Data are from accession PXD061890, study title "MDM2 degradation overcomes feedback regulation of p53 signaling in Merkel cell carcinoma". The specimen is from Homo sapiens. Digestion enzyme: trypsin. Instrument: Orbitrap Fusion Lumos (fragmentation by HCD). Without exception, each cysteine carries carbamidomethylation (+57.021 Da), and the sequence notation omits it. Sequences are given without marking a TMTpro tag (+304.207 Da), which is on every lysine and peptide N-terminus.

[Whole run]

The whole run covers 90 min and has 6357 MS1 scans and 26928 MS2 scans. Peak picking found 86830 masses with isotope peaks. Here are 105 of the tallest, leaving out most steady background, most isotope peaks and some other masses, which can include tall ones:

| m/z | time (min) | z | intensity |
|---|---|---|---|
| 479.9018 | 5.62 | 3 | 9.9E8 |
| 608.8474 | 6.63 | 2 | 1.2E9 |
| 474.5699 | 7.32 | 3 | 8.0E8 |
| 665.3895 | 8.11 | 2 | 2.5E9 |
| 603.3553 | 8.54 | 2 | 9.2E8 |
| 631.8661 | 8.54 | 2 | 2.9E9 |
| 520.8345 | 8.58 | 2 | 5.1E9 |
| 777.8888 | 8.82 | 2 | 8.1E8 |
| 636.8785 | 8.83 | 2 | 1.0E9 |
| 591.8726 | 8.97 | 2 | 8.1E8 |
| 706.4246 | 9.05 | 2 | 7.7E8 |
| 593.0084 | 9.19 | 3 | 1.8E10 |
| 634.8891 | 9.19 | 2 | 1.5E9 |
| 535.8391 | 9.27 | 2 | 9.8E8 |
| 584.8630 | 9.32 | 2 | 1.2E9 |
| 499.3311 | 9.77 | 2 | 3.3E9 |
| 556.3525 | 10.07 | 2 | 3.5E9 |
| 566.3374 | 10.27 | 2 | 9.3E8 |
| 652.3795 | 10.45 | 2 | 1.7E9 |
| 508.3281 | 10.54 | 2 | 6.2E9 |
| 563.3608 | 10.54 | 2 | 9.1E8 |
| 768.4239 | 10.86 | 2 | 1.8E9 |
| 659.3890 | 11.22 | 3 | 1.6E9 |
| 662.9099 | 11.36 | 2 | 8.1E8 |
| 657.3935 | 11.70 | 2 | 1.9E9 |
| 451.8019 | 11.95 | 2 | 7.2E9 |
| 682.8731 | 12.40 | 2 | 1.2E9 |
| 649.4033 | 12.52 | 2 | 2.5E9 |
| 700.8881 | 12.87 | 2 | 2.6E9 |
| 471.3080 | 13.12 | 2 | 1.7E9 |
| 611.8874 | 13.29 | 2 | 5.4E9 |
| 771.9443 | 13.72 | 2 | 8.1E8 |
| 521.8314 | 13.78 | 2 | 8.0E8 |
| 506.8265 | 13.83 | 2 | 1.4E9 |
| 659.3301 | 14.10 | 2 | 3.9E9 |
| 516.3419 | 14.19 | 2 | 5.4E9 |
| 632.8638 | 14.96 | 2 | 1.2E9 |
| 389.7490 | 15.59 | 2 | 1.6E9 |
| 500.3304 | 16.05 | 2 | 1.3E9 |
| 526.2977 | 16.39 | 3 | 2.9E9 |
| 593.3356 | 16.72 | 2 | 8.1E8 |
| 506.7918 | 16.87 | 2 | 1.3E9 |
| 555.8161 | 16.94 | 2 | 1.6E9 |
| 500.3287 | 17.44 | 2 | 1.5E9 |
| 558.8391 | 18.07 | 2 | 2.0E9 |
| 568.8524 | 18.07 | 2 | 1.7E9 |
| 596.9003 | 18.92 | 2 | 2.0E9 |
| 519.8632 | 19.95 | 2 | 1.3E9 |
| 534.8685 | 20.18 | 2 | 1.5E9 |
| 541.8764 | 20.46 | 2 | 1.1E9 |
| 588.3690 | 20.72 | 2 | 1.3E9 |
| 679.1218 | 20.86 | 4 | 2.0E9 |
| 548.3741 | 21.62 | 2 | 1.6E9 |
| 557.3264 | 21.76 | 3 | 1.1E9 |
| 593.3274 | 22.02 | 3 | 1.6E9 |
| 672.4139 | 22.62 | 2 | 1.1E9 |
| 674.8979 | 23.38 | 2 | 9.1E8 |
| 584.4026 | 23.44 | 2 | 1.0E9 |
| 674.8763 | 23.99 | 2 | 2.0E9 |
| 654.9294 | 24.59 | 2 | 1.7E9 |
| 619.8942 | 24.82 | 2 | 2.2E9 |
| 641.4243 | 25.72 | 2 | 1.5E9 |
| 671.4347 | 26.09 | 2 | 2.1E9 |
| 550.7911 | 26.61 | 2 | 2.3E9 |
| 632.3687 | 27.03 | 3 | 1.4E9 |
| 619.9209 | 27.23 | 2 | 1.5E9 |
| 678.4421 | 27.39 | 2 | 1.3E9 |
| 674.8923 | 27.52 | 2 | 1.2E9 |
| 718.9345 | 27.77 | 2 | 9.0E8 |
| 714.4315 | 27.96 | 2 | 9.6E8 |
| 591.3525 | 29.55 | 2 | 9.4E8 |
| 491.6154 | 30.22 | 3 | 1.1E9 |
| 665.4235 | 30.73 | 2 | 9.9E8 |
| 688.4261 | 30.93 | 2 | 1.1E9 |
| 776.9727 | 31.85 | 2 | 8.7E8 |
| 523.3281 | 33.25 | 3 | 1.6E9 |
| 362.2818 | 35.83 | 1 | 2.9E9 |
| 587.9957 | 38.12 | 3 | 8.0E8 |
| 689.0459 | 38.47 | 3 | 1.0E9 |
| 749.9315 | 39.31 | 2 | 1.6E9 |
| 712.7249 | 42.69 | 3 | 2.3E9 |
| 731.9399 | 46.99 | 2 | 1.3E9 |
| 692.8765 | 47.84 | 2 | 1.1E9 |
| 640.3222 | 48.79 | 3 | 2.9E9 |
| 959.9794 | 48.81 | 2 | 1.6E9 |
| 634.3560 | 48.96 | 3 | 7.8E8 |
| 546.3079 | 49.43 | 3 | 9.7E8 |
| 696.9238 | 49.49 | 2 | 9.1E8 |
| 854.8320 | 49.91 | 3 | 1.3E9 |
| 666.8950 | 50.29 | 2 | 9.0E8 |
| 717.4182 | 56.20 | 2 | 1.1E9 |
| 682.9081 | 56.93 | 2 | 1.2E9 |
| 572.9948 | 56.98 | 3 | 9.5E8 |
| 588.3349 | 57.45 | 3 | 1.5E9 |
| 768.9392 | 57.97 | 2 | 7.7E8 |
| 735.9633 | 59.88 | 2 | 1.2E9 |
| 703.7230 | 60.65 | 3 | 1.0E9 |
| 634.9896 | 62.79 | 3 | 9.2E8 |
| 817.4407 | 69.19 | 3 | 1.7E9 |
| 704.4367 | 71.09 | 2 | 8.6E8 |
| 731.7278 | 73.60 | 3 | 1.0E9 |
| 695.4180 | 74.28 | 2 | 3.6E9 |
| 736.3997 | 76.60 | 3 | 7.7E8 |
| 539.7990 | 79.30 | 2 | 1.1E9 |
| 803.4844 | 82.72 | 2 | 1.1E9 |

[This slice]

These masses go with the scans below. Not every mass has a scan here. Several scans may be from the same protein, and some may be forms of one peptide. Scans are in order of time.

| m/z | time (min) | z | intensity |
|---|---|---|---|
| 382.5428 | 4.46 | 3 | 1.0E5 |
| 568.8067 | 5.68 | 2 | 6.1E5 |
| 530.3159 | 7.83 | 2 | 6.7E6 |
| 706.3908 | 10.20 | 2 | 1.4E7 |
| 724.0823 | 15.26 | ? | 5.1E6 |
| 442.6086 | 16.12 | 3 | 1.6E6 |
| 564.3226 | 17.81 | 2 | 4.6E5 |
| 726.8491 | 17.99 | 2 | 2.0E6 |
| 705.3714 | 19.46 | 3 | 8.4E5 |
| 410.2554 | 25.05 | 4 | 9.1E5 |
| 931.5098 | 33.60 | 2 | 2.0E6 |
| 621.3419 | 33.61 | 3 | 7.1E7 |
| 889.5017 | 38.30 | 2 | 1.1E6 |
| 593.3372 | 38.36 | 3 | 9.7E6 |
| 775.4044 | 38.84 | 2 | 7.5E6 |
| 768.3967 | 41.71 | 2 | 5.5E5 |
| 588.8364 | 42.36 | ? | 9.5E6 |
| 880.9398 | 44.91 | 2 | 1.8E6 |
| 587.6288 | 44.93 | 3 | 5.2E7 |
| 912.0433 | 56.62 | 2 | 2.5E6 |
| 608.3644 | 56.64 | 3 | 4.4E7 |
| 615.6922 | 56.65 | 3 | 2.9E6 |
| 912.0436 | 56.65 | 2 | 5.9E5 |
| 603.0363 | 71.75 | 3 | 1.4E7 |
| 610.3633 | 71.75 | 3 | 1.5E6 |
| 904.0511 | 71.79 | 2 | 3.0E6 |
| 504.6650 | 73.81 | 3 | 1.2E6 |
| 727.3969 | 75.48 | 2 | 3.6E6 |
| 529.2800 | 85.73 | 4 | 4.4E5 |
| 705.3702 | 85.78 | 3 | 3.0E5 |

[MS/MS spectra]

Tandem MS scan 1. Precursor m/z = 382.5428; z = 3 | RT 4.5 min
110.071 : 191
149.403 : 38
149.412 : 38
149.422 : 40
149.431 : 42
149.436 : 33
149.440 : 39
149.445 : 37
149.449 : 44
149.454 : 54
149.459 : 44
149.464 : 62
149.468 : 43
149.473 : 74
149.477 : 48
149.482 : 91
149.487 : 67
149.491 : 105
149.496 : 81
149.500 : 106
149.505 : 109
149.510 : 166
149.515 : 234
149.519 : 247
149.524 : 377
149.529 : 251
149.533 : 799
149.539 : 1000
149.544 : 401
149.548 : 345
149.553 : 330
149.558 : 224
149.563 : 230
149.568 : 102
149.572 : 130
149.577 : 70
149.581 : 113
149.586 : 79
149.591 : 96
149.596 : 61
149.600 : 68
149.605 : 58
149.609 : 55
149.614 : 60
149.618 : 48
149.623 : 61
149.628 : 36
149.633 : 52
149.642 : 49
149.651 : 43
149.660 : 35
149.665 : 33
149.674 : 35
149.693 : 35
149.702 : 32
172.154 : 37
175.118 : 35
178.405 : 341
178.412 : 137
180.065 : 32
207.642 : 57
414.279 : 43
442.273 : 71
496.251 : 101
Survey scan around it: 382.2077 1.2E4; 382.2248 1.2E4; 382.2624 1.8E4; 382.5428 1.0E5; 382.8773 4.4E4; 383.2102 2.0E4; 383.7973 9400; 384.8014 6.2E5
Top hit: HAHFSSR - 90%
Source protein: Unconventional myosin-Id (MYO1D, O94832)
Labelled peaks:
immonium H 110.071
y1 175.118
a1 414.279
b1 442.273
y4 496.251

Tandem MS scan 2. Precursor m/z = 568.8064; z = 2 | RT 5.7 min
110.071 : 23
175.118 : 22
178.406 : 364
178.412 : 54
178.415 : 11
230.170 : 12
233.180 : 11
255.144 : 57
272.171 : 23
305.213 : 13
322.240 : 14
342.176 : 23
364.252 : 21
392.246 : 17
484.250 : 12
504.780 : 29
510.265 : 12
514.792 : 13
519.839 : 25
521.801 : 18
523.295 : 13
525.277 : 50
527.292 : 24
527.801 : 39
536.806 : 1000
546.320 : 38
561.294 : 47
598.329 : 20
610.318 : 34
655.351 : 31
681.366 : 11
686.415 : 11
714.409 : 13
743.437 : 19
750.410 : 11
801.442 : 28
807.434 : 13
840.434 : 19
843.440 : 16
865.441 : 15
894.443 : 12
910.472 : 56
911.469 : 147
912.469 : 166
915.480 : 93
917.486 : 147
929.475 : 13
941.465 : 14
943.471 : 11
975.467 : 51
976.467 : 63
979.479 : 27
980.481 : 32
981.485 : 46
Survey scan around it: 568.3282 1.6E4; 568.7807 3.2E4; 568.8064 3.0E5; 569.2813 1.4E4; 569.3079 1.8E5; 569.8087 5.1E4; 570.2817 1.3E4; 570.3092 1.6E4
Top hit: SM[Oxidation]APASPR - 80%
Source protein: Coronin-2A (CORO2A, Q92828), if the peptide is right
Labelled peaks:
y1 175.118
y2-NH3 255.144
y2 272.171
intact tag 305.213
y3-NH3 342.176
a1 364.252
b1 392.246
y5-NH3 510.265
y5 527.292
prec-CH4SO^2+ 536.806
b3-CH4SO 546.320
y6 598.329
b3 610.318
y7-CH4SO 681.366
b5-CH4SO 714.409
b6-CH4SO 801.442
b6 865.441

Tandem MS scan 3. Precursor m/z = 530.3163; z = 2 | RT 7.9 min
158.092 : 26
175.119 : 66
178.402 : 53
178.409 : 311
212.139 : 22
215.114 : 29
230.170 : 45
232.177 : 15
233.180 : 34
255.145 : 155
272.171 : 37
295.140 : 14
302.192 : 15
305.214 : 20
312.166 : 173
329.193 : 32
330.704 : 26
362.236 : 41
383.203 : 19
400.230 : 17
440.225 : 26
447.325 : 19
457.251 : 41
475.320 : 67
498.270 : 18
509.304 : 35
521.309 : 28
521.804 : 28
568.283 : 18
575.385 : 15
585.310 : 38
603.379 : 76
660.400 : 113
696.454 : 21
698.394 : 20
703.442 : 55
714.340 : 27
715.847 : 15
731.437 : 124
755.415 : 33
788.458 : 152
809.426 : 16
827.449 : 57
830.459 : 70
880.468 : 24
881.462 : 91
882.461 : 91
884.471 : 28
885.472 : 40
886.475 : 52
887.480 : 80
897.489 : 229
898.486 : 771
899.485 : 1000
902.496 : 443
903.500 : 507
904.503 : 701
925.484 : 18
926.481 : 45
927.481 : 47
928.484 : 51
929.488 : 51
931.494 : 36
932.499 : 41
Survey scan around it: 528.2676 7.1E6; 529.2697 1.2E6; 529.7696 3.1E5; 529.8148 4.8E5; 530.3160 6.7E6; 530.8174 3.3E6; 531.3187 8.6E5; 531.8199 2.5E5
Top hit: GLQGAGPR - 99%
Source protein: Neuronal pentraxin receptor (NPTXR, O95502)
Labelled peaks:
y1-NH3 158.092
y1 175.119
y2-NH3 255.145
y2 272.171
intact tag 305.214
y3-NH3 312.166
y3 329.193
b1 362.236
y4-NH3 383.203
y4 400.230
y5-NH3 440.225
a2 447.325
y5 457.251
b2 475.320
prec-H2O^2+ 521.309
prec-NH3^2+ 521.804
y6-NH3 568.283
a3 575.385
y6 585.310
b3 603.379
b4 660.400
y7 698.394
a5 703.442
b5 731.437
b6 788.458

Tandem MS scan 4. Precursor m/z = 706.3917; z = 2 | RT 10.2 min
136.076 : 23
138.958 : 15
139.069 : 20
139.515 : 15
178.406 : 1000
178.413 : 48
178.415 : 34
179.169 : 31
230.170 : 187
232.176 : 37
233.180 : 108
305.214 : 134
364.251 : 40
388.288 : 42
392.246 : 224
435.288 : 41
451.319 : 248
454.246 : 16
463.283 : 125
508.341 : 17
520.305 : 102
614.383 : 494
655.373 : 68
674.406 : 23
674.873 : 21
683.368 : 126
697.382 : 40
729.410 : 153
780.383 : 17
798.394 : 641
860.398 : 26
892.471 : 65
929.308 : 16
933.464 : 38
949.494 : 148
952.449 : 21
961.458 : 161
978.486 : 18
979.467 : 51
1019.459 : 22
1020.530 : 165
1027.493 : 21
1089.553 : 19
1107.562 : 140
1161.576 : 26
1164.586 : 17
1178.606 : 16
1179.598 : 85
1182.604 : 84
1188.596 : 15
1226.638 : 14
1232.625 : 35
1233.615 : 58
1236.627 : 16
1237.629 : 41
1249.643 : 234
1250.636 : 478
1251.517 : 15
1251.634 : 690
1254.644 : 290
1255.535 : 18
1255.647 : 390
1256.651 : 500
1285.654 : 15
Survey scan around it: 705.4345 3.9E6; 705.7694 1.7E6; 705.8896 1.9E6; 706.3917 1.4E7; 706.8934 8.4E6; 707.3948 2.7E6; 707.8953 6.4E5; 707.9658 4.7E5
Top hit: SAGYDYK - 99%
Source protein: Coronin-2A (CORO2A, Q92828) (or a close relative)
Labelled peaks:
immonium Y 136.076
intact tag 305.214
a1 364.251
b1 392.246
a2 435.288
y1 451.319
b2 463.283
b3 520.305
y2 614.383
a4 655.373
b4 683.368
prec-H2O^2+ 697.382
y3 729.410
b5-H2O 780.383
b5 798.394
y4 892.471
a6 933.464
y5 949.494
b6 961.458
y6 1020.530

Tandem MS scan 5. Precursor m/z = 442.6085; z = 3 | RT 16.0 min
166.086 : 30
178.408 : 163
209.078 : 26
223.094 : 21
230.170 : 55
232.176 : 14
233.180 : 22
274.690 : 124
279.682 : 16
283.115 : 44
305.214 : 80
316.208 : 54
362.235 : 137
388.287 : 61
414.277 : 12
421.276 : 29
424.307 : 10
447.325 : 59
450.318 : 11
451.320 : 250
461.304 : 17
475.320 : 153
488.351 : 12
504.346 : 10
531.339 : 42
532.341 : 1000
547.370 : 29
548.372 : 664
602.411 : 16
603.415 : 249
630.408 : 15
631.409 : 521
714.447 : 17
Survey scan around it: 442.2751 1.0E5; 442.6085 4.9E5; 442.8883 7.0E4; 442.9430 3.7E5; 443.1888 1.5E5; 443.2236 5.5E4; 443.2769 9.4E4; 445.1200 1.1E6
Top hit: GLGVM[Oxidation]PK - 65%; GIGVM[Oxidation]PK - 35%
The I/L forms fit the peaks equally well.
Source protein: Coronin-2A (CORO2A, Q92828) (or a close relative)
Labelled peaks under the best match:
y2^2+ 274.690
intact tag 305.214
b1 362.235
prec-CH4SO^3+ 421.276
a2 447.325
y1 451.320
b2 475.320
a3 504.346
b3 532.341
y2 548.372
a4 603.415
b4 631.409
b5-CH4SO 714.447

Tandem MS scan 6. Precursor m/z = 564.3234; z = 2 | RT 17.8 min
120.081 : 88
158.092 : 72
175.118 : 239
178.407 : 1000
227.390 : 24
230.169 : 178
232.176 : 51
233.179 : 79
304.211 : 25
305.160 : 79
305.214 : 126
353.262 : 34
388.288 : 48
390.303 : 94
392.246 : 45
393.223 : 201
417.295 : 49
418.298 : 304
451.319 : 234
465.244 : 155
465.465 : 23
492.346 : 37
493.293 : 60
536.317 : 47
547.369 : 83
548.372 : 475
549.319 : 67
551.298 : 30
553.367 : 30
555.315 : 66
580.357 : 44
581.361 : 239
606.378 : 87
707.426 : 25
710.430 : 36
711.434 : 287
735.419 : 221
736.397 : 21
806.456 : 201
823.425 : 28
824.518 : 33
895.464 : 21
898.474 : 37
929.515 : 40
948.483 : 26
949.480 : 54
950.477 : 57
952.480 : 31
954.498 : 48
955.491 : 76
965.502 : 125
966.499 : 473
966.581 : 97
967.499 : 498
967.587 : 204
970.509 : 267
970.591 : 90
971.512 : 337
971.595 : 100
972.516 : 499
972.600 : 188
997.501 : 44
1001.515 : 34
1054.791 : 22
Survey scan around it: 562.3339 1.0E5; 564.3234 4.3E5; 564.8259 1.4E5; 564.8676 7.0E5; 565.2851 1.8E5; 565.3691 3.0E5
Top hit: STLEAFR - 99%
Source protein: Palmitoyltransferase ZDHHC2 (ZDHHC2, Q9UIJ5)
Labelled peaks:
immonium F 120.081
y1-NH3 158.092
y1 175.118
y2-NH3 305.160
intact tag 305.214
b1 392.246
y3 393.223
b2 493.293
prec-H2O^2+ 555.315
b3 606.378
a4 707.426
b4 735.419
y6 736.397
b5 806.456

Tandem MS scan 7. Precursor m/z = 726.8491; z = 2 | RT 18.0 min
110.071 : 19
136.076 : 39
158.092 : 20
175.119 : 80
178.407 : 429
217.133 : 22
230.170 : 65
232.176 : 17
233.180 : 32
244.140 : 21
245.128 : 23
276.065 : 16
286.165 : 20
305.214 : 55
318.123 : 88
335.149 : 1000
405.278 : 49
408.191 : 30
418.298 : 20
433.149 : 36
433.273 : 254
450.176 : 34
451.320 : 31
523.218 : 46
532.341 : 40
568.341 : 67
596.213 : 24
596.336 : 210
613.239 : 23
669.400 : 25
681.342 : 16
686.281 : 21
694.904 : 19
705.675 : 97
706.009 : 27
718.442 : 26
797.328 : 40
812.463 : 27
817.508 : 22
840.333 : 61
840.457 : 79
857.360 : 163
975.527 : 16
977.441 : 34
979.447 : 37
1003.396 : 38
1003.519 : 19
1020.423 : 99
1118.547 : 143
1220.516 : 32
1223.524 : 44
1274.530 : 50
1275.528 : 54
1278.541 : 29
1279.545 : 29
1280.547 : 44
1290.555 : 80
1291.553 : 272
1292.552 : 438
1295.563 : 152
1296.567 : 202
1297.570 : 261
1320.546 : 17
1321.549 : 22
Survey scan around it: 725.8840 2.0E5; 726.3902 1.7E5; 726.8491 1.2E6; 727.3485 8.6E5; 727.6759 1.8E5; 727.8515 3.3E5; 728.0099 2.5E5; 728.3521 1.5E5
Top hit: QYPFYDCR - 99%
Source protein: Plexin-B2 (PLXNB2, O15031)
Labelled peaks:
immonium Y 136.076
y1-NH3 158.092
y1 175.119
internal PF-CO 217.133
internal PF 245.128
internal DC 276.065
intact tag 305.214
y2-NH3 318.123
y2 335.149
a1 405.278
internal YPF 408.191
y3-NH3 433.149
b1 433.273
y3 450.176
internal PFYD 523.218
a2 568.341
y4-NH3 596.213
b2 596.336
y4 613.239
a4 812.463
y6-NH3 840.333
b4 840.457
y6 857.360
a5 975.527
y7-NH3 1003.396
b5 1003.519
y7 1020.423
b6 1118.547

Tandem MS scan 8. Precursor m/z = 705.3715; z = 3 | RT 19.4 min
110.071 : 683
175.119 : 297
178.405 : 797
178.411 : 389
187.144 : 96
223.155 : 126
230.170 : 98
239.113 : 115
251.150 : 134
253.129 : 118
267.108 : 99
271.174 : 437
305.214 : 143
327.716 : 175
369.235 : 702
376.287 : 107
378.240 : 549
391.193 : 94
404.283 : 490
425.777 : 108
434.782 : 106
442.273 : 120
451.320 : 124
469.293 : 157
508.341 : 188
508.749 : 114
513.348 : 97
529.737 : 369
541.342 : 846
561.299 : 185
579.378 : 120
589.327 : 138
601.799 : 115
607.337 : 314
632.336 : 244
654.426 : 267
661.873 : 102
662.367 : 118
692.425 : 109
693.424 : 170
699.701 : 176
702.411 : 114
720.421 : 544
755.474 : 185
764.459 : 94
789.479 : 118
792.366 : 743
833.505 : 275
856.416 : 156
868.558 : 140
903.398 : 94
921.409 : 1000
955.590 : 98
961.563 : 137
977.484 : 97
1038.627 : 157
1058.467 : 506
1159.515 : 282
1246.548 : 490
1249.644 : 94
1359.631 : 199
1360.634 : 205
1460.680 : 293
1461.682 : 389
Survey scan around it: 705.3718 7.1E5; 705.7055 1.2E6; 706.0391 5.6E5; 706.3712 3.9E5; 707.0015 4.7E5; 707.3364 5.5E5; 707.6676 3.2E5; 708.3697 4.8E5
Top hit: VHITLSTHECAGLSER - 99%
Source protein: Pterin-4-alpha-carbinolamine dehydratase (PCBD1, P61457)
Labelled peaks:
immonium H 110.071
y1 175.119
internal HI-CO 223.155
internal TH 239.113
internal HI 251.150
internal HE 267.108
b2^2+ 271.174
intact tag 305.214
b3^2+ 327.716
b4-H2O^2+ 369.235
a1 376.287
b4^2+ 378.240
y3 391.193
b1 404.283
b5-H2O^2+ 425.777
b5^2+ 434.782
b6-H2O^2+ 469.293
a2 513.348
y9^2+ 529.737
b2 541.342
y5 561.299
y6 632.336
b3 654.426
b9^2+ 661.873
prec-NH3^3+ 699.701
b4 755.474
y7 792.366
b5 868.558
y8-H2O 903.398
y8 921.409
b6 955.590
b7-H2O 1038.627
y9 1058.467
y10 1159.515
y11 1246.548
y12 1359.631
y12 iso1 1360.634
y13 1460.680
y13 iso1 1461.682

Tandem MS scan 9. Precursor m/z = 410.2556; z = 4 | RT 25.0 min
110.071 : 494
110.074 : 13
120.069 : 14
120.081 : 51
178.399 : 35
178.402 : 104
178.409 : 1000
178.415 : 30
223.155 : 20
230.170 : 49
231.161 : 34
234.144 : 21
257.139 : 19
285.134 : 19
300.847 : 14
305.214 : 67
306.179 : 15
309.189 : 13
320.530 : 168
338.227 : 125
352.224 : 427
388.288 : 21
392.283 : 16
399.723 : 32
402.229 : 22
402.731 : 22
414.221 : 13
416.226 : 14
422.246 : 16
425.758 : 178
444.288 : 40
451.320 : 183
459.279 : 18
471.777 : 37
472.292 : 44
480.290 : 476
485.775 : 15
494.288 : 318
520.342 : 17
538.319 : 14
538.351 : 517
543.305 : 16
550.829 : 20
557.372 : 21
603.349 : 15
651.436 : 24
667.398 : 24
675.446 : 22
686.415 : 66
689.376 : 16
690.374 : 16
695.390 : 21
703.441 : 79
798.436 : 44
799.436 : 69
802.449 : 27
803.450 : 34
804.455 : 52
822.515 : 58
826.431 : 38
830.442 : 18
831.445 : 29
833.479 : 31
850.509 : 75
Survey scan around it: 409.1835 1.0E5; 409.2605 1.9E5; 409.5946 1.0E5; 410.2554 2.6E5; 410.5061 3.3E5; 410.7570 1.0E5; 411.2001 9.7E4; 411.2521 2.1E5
Top hit: RLEFHISK - 99%
Source protein: Rho family-interacting cell polarization regulator 2 (RIPOR2, Q9Y4F9)
Labelled peaks:
immonium H 110.071
immonium F 120.081
b1^2+ 231.161
internal FH-CO 257.139
internal FH 285.134
intact tag 305.214
b3^2+ 352.224
b4^2+ 425.758
y1 451.320
y5-H2O^2+ 459.279
b5-NH3^2+ 485.775
b5^2+ 494.288
y2-H2O 520.342
y2 538.351
b6^2+ 550.829
b2-NH3 557.372
y3 651.436
a3 675.446
b3-NH3 686.415
b3 703.441
a4 822.515
b4-NH3 833.479
b4 850.509

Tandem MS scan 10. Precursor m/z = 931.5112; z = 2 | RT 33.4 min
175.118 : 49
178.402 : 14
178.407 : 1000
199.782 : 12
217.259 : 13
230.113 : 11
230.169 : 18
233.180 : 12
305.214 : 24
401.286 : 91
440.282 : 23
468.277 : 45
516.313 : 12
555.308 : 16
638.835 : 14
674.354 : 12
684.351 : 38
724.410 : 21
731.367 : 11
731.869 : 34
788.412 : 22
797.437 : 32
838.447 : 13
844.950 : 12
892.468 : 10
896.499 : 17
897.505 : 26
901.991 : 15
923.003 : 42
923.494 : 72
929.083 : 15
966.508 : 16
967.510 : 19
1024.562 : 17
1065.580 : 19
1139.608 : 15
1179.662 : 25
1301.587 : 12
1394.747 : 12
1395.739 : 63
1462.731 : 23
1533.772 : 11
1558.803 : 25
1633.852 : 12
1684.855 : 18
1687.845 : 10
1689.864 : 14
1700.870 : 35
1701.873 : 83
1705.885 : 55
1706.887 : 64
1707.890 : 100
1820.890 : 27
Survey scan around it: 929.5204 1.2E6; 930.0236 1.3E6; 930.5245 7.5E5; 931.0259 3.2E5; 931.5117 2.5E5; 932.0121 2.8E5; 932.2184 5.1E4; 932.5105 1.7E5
Top hit: YSELVQNHADLLR - 99%
Source protein: Huntingtin-interacting protein 1 (HIP1, O00291)
Labelled peaks:
y1 175.118
intact tag 305.214
y3 401.286
a1 440.282
b1 468.277
y4 516.313
b2 555.308
b3 684.351
y6 724.410
b10^2+ 731.367
b4 797.437
y7 838.447
b5 896.499
y8 966.508
y8 iso1 967.510
b6 1024.562
y9 1065.580
y12 1394.747

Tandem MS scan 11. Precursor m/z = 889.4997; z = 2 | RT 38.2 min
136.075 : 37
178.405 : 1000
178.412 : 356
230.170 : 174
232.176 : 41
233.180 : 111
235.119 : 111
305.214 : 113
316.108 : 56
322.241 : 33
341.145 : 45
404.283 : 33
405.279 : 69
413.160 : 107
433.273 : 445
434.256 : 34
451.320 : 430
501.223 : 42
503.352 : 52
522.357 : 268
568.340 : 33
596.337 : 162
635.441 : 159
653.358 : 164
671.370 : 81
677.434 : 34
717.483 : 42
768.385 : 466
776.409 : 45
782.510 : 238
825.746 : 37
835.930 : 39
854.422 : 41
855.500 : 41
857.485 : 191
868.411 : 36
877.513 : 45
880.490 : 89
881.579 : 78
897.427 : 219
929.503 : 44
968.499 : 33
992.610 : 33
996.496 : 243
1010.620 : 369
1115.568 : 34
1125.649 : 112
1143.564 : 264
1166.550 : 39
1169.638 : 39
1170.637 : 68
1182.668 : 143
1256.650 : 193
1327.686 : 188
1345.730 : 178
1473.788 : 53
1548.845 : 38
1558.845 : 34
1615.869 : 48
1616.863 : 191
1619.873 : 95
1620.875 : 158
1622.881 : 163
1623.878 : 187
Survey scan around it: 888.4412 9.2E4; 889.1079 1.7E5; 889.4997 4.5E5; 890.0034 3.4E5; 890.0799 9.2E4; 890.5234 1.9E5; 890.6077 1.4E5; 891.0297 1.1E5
Top hit: QYGN[Deamidated]EVFLAK - 99%
Source protein: T-complex protein 1 subunit theta (CCT8, P50990)
Labelled peaks:
immonium Y 136.075
intact tag 305.214
a1 405.279
b1 433.273
y1 451.320
y2 522.357
a2 568.340
b2 596.337
y3 635.441
b3 653.358
b4 768.385
y4 782.510
prec-H2O^2+ 880.490
y5 881.579
b5 897.427
a6 968.499
y6-H2O 992.610
b6 996.496
y6 1010.620
a7 1115.568
y7 1125.649
b7 1143.564
y8 1182.668
b8 1256.650
b9 1327.686
y9 1345.730

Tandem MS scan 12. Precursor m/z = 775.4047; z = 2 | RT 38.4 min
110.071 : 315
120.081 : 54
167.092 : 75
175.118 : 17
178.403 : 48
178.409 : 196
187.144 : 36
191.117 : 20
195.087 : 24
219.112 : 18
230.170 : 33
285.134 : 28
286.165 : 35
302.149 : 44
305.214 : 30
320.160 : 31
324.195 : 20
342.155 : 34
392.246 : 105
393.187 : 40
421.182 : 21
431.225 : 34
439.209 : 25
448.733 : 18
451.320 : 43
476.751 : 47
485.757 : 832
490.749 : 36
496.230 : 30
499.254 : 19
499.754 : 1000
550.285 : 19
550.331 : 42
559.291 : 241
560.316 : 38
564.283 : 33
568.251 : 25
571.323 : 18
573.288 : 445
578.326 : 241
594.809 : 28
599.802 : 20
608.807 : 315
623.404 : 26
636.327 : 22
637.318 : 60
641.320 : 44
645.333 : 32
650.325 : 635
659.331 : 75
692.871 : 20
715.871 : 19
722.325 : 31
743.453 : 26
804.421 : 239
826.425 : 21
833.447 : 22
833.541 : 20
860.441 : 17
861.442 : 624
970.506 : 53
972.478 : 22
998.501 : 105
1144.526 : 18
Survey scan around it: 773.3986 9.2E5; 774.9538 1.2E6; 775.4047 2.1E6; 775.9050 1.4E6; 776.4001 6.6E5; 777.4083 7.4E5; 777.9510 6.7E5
Top hit: no reliable match

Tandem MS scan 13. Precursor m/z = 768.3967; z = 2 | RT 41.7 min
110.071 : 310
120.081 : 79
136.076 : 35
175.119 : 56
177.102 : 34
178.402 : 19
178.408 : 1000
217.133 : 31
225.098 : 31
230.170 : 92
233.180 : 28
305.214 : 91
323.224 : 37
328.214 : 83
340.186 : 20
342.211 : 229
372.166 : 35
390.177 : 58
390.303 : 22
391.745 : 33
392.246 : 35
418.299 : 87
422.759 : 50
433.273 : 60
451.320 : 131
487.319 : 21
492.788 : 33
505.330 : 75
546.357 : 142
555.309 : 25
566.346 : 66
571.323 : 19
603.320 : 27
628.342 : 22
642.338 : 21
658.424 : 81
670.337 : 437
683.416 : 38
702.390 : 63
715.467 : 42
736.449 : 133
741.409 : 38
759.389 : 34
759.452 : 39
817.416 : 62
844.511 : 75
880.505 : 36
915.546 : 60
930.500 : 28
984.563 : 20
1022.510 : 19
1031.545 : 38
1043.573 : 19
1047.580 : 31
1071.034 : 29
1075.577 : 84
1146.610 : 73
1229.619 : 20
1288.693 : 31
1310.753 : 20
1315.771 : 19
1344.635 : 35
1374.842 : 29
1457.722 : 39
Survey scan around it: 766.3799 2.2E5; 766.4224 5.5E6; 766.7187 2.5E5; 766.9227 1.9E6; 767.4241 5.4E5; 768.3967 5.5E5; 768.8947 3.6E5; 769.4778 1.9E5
Top hit: LSPLEACAHSF - 99%
Source protein: Glycogen synthase kinase-3 alpha (GSK3A, P49840)
Labelled peaks:
immonium H 110.071
immonium F 120.081
intact tag 305.214
internal PLE 340.186
y3-H2O 372.166
y3 390.177
a1 390.303
b1 418.299
b2-H2O 487.319
b2 505.330
b9^2+ 642.338
b4 715.467
prec-H2O^2+ 759.389
b5 844.511
b6 915.546
a7 1047.580
b7 1075.577
b8 1146.610

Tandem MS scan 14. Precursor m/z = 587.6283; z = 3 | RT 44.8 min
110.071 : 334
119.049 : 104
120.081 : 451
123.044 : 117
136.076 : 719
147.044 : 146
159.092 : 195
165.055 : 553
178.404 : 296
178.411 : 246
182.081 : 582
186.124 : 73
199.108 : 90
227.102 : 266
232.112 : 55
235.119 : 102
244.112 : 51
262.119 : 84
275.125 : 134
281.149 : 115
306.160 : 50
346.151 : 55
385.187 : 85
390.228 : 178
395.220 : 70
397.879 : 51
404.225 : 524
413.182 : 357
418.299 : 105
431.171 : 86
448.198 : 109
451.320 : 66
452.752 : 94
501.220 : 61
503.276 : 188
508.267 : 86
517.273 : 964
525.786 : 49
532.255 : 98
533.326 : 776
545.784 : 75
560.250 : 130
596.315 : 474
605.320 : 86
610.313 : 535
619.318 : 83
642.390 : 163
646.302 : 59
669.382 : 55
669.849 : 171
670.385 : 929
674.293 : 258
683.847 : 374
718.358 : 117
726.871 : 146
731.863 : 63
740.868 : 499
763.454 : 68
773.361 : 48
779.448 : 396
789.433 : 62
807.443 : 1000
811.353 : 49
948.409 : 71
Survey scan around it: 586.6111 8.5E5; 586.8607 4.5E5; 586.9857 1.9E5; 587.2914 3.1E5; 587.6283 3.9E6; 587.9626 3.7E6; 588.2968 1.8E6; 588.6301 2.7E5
Top hit: LDHHPEWFNVY - 99%
Source protein: Pterin-4-alpha-carbinolamine dehydratase (PCBD1, P61457)
Labelled peaks:
immonium H 110.071
immonium F 120.081
immonium Y 136.076
immonium W 159.092
y1 182.081
internal PE-CO 199.108
internal PE 227.102
internal HP 235.119
internal FN 262.119
internal HH 275.125
y2 281.149
b4-H2O^2+ 395.220
b4^2+ 404.225
internal PEW 413.182
b1 418.299
internal WFN 448.198
b5^2+ 452.752
internal HHPE 501.220
b6-H2O^2+ 508.267
b6^2+ 517.273
b2 533.326
internal PEWF 560.250
b7^2+ 610.313
a3 642.390
b3 670.385
internal PEWFN 674.293
b8^2+ 683.847
b9-H2O^2+ 731.863
b9^2+ 740.868
internal PEWFNV 773.361
a4 779.448
b4-H2O 789.433
b4 807.443

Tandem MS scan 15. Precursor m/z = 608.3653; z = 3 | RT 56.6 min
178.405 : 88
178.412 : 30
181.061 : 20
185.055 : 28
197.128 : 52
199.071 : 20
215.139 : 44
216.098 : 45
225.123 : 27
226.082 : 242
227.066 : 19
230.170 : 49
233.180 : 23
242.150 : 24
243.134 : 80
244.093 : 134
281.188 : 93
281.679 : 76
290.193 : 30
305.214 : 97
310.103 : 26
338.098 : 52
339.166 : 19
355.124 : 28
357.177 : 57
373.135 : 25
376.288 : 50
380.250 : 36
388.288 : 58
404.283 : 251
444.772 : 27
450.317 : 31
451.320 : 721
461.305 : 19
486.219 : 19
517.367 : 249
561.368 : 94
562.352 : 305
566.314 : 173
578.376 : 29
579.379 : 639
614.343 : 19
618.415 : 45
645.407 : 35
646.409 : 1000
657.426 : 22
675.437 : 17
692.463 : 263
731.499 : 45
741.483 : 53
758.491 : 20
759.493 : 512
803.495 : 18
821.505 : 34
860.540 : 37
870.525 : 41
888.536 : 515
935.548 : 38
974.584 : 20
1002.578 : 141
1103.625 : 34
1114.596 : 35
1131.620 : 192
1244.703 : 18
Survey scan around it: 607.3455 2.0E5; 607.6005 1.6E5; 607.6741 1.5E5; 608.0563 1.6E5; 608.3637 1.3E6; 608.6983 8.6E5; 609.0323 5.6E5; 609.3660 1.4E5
Top hit: VLELENELQK - 99%
Source protein: Huntingtin-interacting protein 1 (HIP1, O00291)
Labelled peaks:
internal LE-CO 215.139
internal EN-CO 216.098
internal LE-H2O 225.123
internal EN-H2O 226.082
internal LQ 242.150
internal LE 243.134
internal EN 244.093
y2-NH3^2+ 281.679
y2^2+ 290.193
intact tag 305.214
internal LEN-H2O 339.166
internal ENE-H2O 355.124
internal LEN 357.177
internal ENE 373.135
a1 376.288
b1 404.283
y1 451.320
internal ELEN 486.219
b2 517.367
y2-H2O 561.368
y2-NH3 562.352
y2 579.379
a3 618.415
b3 646.409
y3-NH3 675.437
y3 692.463
a4 731.499
b4-H2O 741.483
b4 759.493
y4-H2O 803.495
y4 821.505
a5 860.540
b5-H2O 870.525
b5 888.536
y5 935.548
a6 974.584
b6 1002.578
a7 1103.625
b7-NH3 1114.596
b7 1131.620
b8 1244.703

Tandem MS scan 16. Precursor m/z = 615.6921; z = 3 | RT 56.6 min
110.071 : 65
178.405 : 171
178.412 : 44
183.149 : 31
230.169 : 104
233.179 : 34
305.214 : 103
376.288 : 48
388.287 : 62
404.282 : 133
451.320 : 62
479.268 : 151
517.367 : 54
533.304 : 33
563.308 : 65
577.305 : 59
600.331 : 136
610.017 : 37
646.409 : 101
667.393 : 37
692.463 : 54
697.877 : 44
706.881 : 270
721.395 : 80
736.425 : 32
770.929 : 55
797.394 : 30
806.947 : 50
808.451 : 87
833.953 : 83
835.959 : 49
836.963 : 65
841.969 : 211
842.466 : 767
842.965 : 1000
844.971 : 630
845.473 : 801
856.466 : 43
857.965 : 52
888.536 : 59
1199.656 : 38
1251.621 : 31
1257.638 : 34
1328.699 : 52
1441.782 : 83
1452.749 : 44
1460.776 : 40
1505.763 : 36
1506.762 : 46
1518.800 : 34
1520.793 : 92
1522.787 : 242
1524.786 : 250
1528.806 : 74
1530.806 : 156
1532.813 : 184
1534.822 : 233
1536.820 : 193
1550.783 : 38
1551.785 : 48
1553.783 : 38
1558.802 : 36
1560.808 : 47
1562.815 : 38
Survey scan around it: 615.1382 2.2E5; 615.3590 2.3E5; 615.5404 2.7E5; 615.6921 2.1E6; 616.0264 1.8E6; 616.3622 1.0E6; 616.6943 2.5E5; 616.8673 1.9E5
Top hit: VLELENELQK plus a sodium ion in place of a proton (+21.982 Da), site not determined - 40%
Source protein: Huntingtin-interacting protein 1 (HIP1, O00291), if the peptide is right
Labelled peaks:
intact tag 305.214
a1 376.288
b1 404.282
y1 451.320
y5^2+ 479.268
b2 517.367
y7^2+ 600.331
prec-NH3^3+ 610.017
b3 646.409
y3 692.463
y9^2+ 721.395
b5 888.536
y7 1199.656
y8 1328.699
y9 1441.782

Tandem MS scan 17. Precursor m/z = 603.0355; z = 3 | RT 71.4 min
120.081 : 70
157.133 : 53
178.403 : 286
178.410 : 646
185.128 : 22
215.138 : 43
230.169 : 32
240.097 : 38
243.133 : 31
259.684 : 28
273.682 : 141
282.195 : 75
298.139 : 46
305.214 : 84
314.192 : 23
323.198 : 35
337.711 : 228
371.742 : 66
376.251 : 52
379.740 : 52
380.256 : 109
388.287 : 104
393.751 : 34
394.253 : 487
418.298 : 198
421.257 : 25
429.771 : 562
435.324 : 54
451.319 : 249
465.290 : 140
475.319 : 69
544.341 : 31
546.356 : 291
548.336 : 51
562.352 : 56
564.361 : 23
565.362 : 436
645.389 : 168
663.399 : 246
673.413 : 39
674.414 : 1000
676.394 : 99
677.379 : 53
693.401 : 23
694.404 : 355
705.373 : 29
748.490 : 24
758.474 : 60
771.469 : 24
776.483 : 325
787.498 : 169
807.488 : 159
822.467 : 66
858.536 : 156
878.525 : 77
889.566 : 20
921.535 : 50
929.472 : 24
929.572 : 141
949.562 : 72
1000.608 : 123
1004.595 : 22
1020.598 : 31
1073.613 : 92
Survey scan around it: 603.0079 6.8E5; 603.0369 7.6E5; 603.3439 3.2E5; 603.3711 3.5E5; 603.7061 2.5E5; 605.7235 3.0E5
Top hit: LQQIAAALENK - 99%
Source protein: Plexin-B2 (PLXNB2, O15031)
Labelled peaks:
internal IA-CO 157.133
internal IA 185.128
internal LE-CO 215.138
internal LE 243.133
intact tag 305.214
b1 418.298
y1 451.319
b2 546.356
y2-NH3 548.336
y2 565.362
b3 674.414
y3-H2O 676.394
y3-NH3 677.379
y3 694.404
b4 787.498
y4 807.488
b5 858.536
y5 878.525
b6 929.572
y6 949.562
b7 1000.608
y7 1020.598

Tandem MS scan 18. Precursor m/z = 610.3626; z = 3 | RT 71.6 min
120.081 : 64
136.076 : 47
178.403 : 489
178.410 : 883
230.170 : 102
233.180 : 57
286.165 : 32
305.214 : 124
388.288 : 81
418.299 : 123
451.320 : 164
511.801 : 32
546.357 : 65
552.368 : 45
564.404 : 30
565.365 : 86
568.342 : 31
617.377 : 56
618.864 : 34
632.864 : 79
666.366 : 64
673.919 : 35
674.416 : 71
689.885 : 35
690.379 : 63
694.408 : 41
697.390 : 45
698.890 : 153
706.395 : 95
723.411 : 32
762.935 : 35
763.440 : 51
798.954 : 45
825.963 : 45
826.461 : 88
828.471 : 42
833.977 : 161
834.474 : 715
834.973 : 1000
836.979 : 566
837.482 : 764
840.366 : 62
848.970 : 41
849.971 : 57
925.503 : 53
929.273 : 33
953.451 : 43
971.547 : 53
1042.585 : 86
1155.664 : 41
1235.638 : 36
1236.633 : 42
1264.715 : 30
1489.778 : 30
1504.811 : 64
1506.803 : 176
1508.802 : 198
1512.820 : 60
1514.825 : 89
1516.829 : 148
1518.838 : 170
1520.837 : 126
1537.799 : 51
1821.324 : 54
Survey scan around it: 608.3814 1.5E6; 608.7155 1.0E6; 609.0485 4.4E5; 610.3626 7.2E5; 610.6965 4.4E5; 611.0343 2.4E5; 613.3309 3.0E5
Top hit: LQQIAAALENK with a sodium ion in place of a proton (+21.982 Da) (unlocalised) - 40%
Source protein: Plexin-B2 (PLXNB2, O15031), if the peptide is right
Labelled peaks:
intact tag 305.214
b1 418.299
y1 451.320
b2 546.357
y2 565.365
b3 674.416
y10-H2O^2+ 697.390
y10^2+ 706.395
y6 971.547
y7 1042.585
y8 1155.664
b9 1264.715

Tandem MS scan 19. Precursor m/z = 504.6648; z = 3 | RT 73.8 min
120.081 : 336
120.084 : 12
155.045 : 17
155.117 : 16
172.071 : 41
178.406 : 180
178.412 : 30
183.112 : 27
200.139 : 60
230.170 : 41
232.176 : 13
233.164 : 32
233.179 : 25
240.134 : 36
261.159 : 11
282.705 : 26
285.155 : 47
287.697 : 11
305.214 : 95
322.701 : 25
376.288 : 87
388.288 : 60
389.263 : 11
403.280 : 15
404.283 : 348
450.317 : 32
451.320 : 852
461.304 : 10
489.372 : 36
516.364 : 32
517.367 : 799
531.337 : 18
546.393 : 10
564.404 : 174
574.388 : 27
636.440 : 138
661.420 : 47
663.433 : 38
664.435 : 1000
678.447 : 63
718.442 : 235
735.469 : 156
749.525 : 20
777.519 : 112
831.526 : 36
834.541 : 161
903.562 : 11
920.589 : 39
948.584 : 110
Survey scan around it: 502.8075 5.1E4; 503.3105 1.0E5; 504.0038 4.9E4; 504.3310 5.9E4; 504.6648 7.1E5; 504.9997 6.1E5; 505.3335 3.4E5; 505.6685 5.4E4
Top hit: VLFLGNLK - 99%
Source protein: Coronin-2A (CORO2A, Q92828)
Labelled peaks:
immonium F 120.081
internal GN 172.071
internal LF-CO 233.164
internal LF 261.159
y2^2+ 282.705
internal LGN 285.155
intact tag 305.214
a1 376.288
b1 404.283
y1 451.320
a2 489.372
b2 517.367
y2-H2O 546.393
y2 564.404
a3 636.440
y3-NH3 661.420
b3 664.435
y3 678.447
y4-NH3 718.442
y4 735.469
a4 749.525
b4 777.519
y5-NH3 831.526
b5 834.541
a6 920.589
b6 948.584

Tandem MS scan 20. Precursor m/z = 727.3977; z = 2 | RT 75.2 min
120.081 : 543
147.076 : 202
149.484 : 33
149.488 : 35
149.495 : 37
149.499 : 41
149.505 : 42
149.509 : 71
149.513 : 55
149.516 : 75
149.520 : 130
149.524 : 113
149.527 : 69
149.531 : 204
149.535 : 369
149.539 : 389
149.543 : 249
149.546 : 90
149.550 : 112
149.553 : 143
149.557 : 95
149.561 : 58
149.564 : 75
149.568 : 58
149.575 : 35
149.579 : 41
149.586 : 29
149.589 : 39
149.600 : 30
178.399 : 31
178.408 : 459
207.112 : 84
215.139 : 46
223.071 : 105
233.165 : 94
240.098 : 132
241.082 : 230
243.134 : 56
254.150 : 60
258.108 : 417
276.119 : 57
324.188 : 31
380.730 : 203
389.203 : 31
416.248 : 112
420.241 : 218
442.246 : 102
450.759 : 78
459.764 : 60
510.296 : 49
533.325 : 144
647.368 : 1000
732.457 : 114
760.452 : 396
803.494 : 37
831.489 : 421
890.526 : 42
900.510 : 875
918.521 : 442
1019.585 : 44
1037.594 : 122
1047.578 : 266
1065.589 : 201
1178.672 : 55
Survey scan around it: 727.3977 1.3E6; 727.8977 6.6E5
Top hit: DINLASFIEQ - 99%
Source protein: Pterin-4-alpha-carbinolamine dehydratase (PCBD1, P61457)
Labelled peaks:
immonium F 120.081
y1 147.076
internal IE-CO 215.139
internal IE 243.134
y2-H2O 258.108
y2 276.119
y3 389.203
b1 420.241
b2 533.325
b3 647.368
a4 732.457
b4 760.452
a5 803.494
b5 831.489
a6 890.526
b6-H2O 900.510
b6 918.521
a7 1037.594
b7-H2O 1047.578
b7 1065.589
b8 1178.672

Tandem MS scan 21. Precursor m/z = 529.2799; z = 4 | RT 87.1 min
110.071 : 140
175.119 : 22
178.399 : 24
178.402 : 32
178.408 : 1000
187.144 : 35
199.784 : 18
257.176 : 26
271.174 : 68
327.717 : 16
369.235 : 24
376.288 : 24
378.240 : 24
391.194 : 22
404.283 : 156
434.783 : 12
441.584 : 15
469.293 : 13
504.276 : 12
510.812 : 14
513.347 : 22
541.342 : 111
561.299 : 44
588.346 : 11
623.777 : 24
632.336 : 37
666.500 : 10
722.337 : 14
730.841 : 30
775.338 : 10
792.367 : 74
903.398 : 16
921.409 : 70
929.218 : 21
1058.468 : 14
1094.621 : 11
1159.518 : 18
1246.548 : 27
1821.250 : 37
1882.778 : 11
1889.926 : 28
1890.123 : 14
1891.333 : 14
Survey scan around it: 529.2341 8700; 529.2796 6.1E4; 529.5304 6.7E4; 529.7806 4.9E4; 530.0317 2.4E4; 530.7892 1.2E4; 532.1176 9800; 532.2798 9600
The same neutral mass as scan 8, in a different charge state, but 68 min later. Shared peaks include scan 8's y3, y5, y6, y7, y8, y9, y10 and y11.
Top hit: VHITLSTHECAGLSER - 99%
Source protein: Pterin-4-alpha-carbinolamine dehydratase (PCBD1, P61457)
Labelled peaks:
immonium H 110.071
y1 175.119
b2^2+ 271.174
b3^2+ 327.717
b4-H2O^2+ 369.235
a1 376.288
b4^2+ 378.240
y3 391.194
b1 404.283
b5^2+ 434.783
b9^3+ 441.584
b6-H2O^2+ 469.293
y4 504.276
a2 513.347
b2 541.342
y5 561.299
b8-H2O^2+ 588.346
y11^2+ 623.777
y6 632.336
y13-NH3^2+ 722.337
y13^2+ 730.841
y7-NH3 775.338
y7 792.367
y8-H2O 903.398
y8 921.409
y9 1058.468
y10 1159.518
y11 1246.548

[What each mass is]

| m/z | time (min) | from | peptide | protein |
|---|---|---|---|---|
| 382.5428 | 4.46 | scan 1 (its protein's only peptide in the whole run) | HAHFSSR | MYO1D (rests on one peptide) |
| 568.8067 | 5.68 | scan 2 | SM[Oxidation]APASPR (uncertain) | CORO2A, if the peptide is right |
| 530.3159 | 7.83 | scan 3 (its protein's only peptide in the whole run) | GLQGAGPR | NPTXR (rests on one peptide) |
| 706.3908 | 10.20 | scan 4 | SAGYDYK | CORO2A (or a close relative) |
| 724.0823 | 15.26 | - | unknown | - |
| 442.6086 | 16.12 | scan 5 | GLGVM[Oxidation]PK (I or L uncertain) | CORO2A (or a close relative) |
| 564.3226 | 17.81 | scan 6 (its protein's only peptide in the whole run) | STLEAFR | ZDHHC2 (rests on one peptide) |
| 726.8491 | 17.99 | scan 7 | QYPFYDCR | PLXNB2 |
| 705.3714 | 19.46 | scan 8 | VHITLSTHECAGLSER | PCBD1 |
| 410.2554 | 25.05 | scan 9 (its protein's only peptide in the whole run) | RLEFHISK | RIPOR2 (rests on one peptide) |
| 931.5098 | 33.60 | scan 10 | YSELVQNHADLLR | HIP1 |
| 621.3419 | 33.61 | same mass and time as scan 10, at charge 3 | YSELVQNHADLLR | HIP1 |
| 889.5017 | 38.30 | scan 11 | QYGN[Deamidated]EVFLAK | CCT8 |
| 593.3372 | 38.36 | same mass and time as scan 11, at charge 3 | QYGN[Deamidated]EVFLAK | CCT8 |
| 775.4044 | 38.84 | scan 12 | unknown | - |
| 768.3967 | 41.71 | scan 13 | LSPLEACAHSF | GSK3A |
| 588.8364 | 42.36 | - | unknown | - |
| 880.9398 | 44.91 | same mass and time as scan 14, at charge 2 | LDHHPEWFNVY | PCBD1 |
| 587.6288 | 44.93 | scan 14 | LDHHPEWFNVY | PCBD1 |
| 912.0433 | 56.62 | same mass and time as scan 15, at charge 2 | VLELENELQK | HIP1 |
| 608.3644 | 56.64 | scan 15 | VLELENELQK | HIP1 |
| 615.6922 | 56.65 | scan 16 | VLELENELQK with a sodium ion in place of a proton (+21.982 Da); the site is not settled (only a guess) | HIP1, if the peptide is right |
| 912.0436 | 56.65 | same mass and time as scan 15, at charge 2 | VLELENELQK | HIP1 |
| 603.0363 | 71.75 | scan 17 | LQQIAAALENK | PLXNB2 |
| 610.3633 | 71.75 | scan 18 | LQQIAAALENK with a sodium ion in place of a proton (+21.982 Da); the site is not settled (only a guess) | PLXNB2, if the peptide is right |
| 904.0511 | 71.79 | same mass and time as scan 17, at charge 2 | LQQIAAALENK | PLXNB2 |
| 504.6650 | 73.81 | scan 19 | VLFLGNLK | CORO2A |
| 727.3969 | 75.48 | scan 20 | DINLASFIEQ | PCBD1 |
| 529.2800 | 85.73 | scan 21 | VHITLSTHECAGLSER | PCBD1 |
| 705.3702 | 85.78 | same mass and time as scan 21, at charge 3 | VHITLSTHECAGLSER | PCBD1 |

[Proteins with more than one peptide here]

- Scans 4, 5 and 19: 3 peptides of Coronin-2A (CORO2A, Q92828). These scans cover residues 150-156, 228-235 and 321-327 of its 525 residues. 2 of the peptides could also come from a close relative. Scan 2 may belong here too.
- Scans 7 and 17: 2 peptides of Plexin-B2 (PLXNB2, O15031). These scans cover residues 609-616 and 1824-1834 of its 1838 residues. Scan 18 may belong here too.
- Scans 8, 14, 20 and 21: 3 peptides of Pterin-4-alpha-carbinolamine dehydratase (PCBD1, P61457). These scans cover residues 60-70 and 73-98 of its 104 residues.
- Scans 10 and 15: 2 peptides of Huntingtin-interacting protein 1 (HIP1, O00291). These scans cover residues 475-487 and 987-996 of its 1037 residues. Scan 16 may belong here too.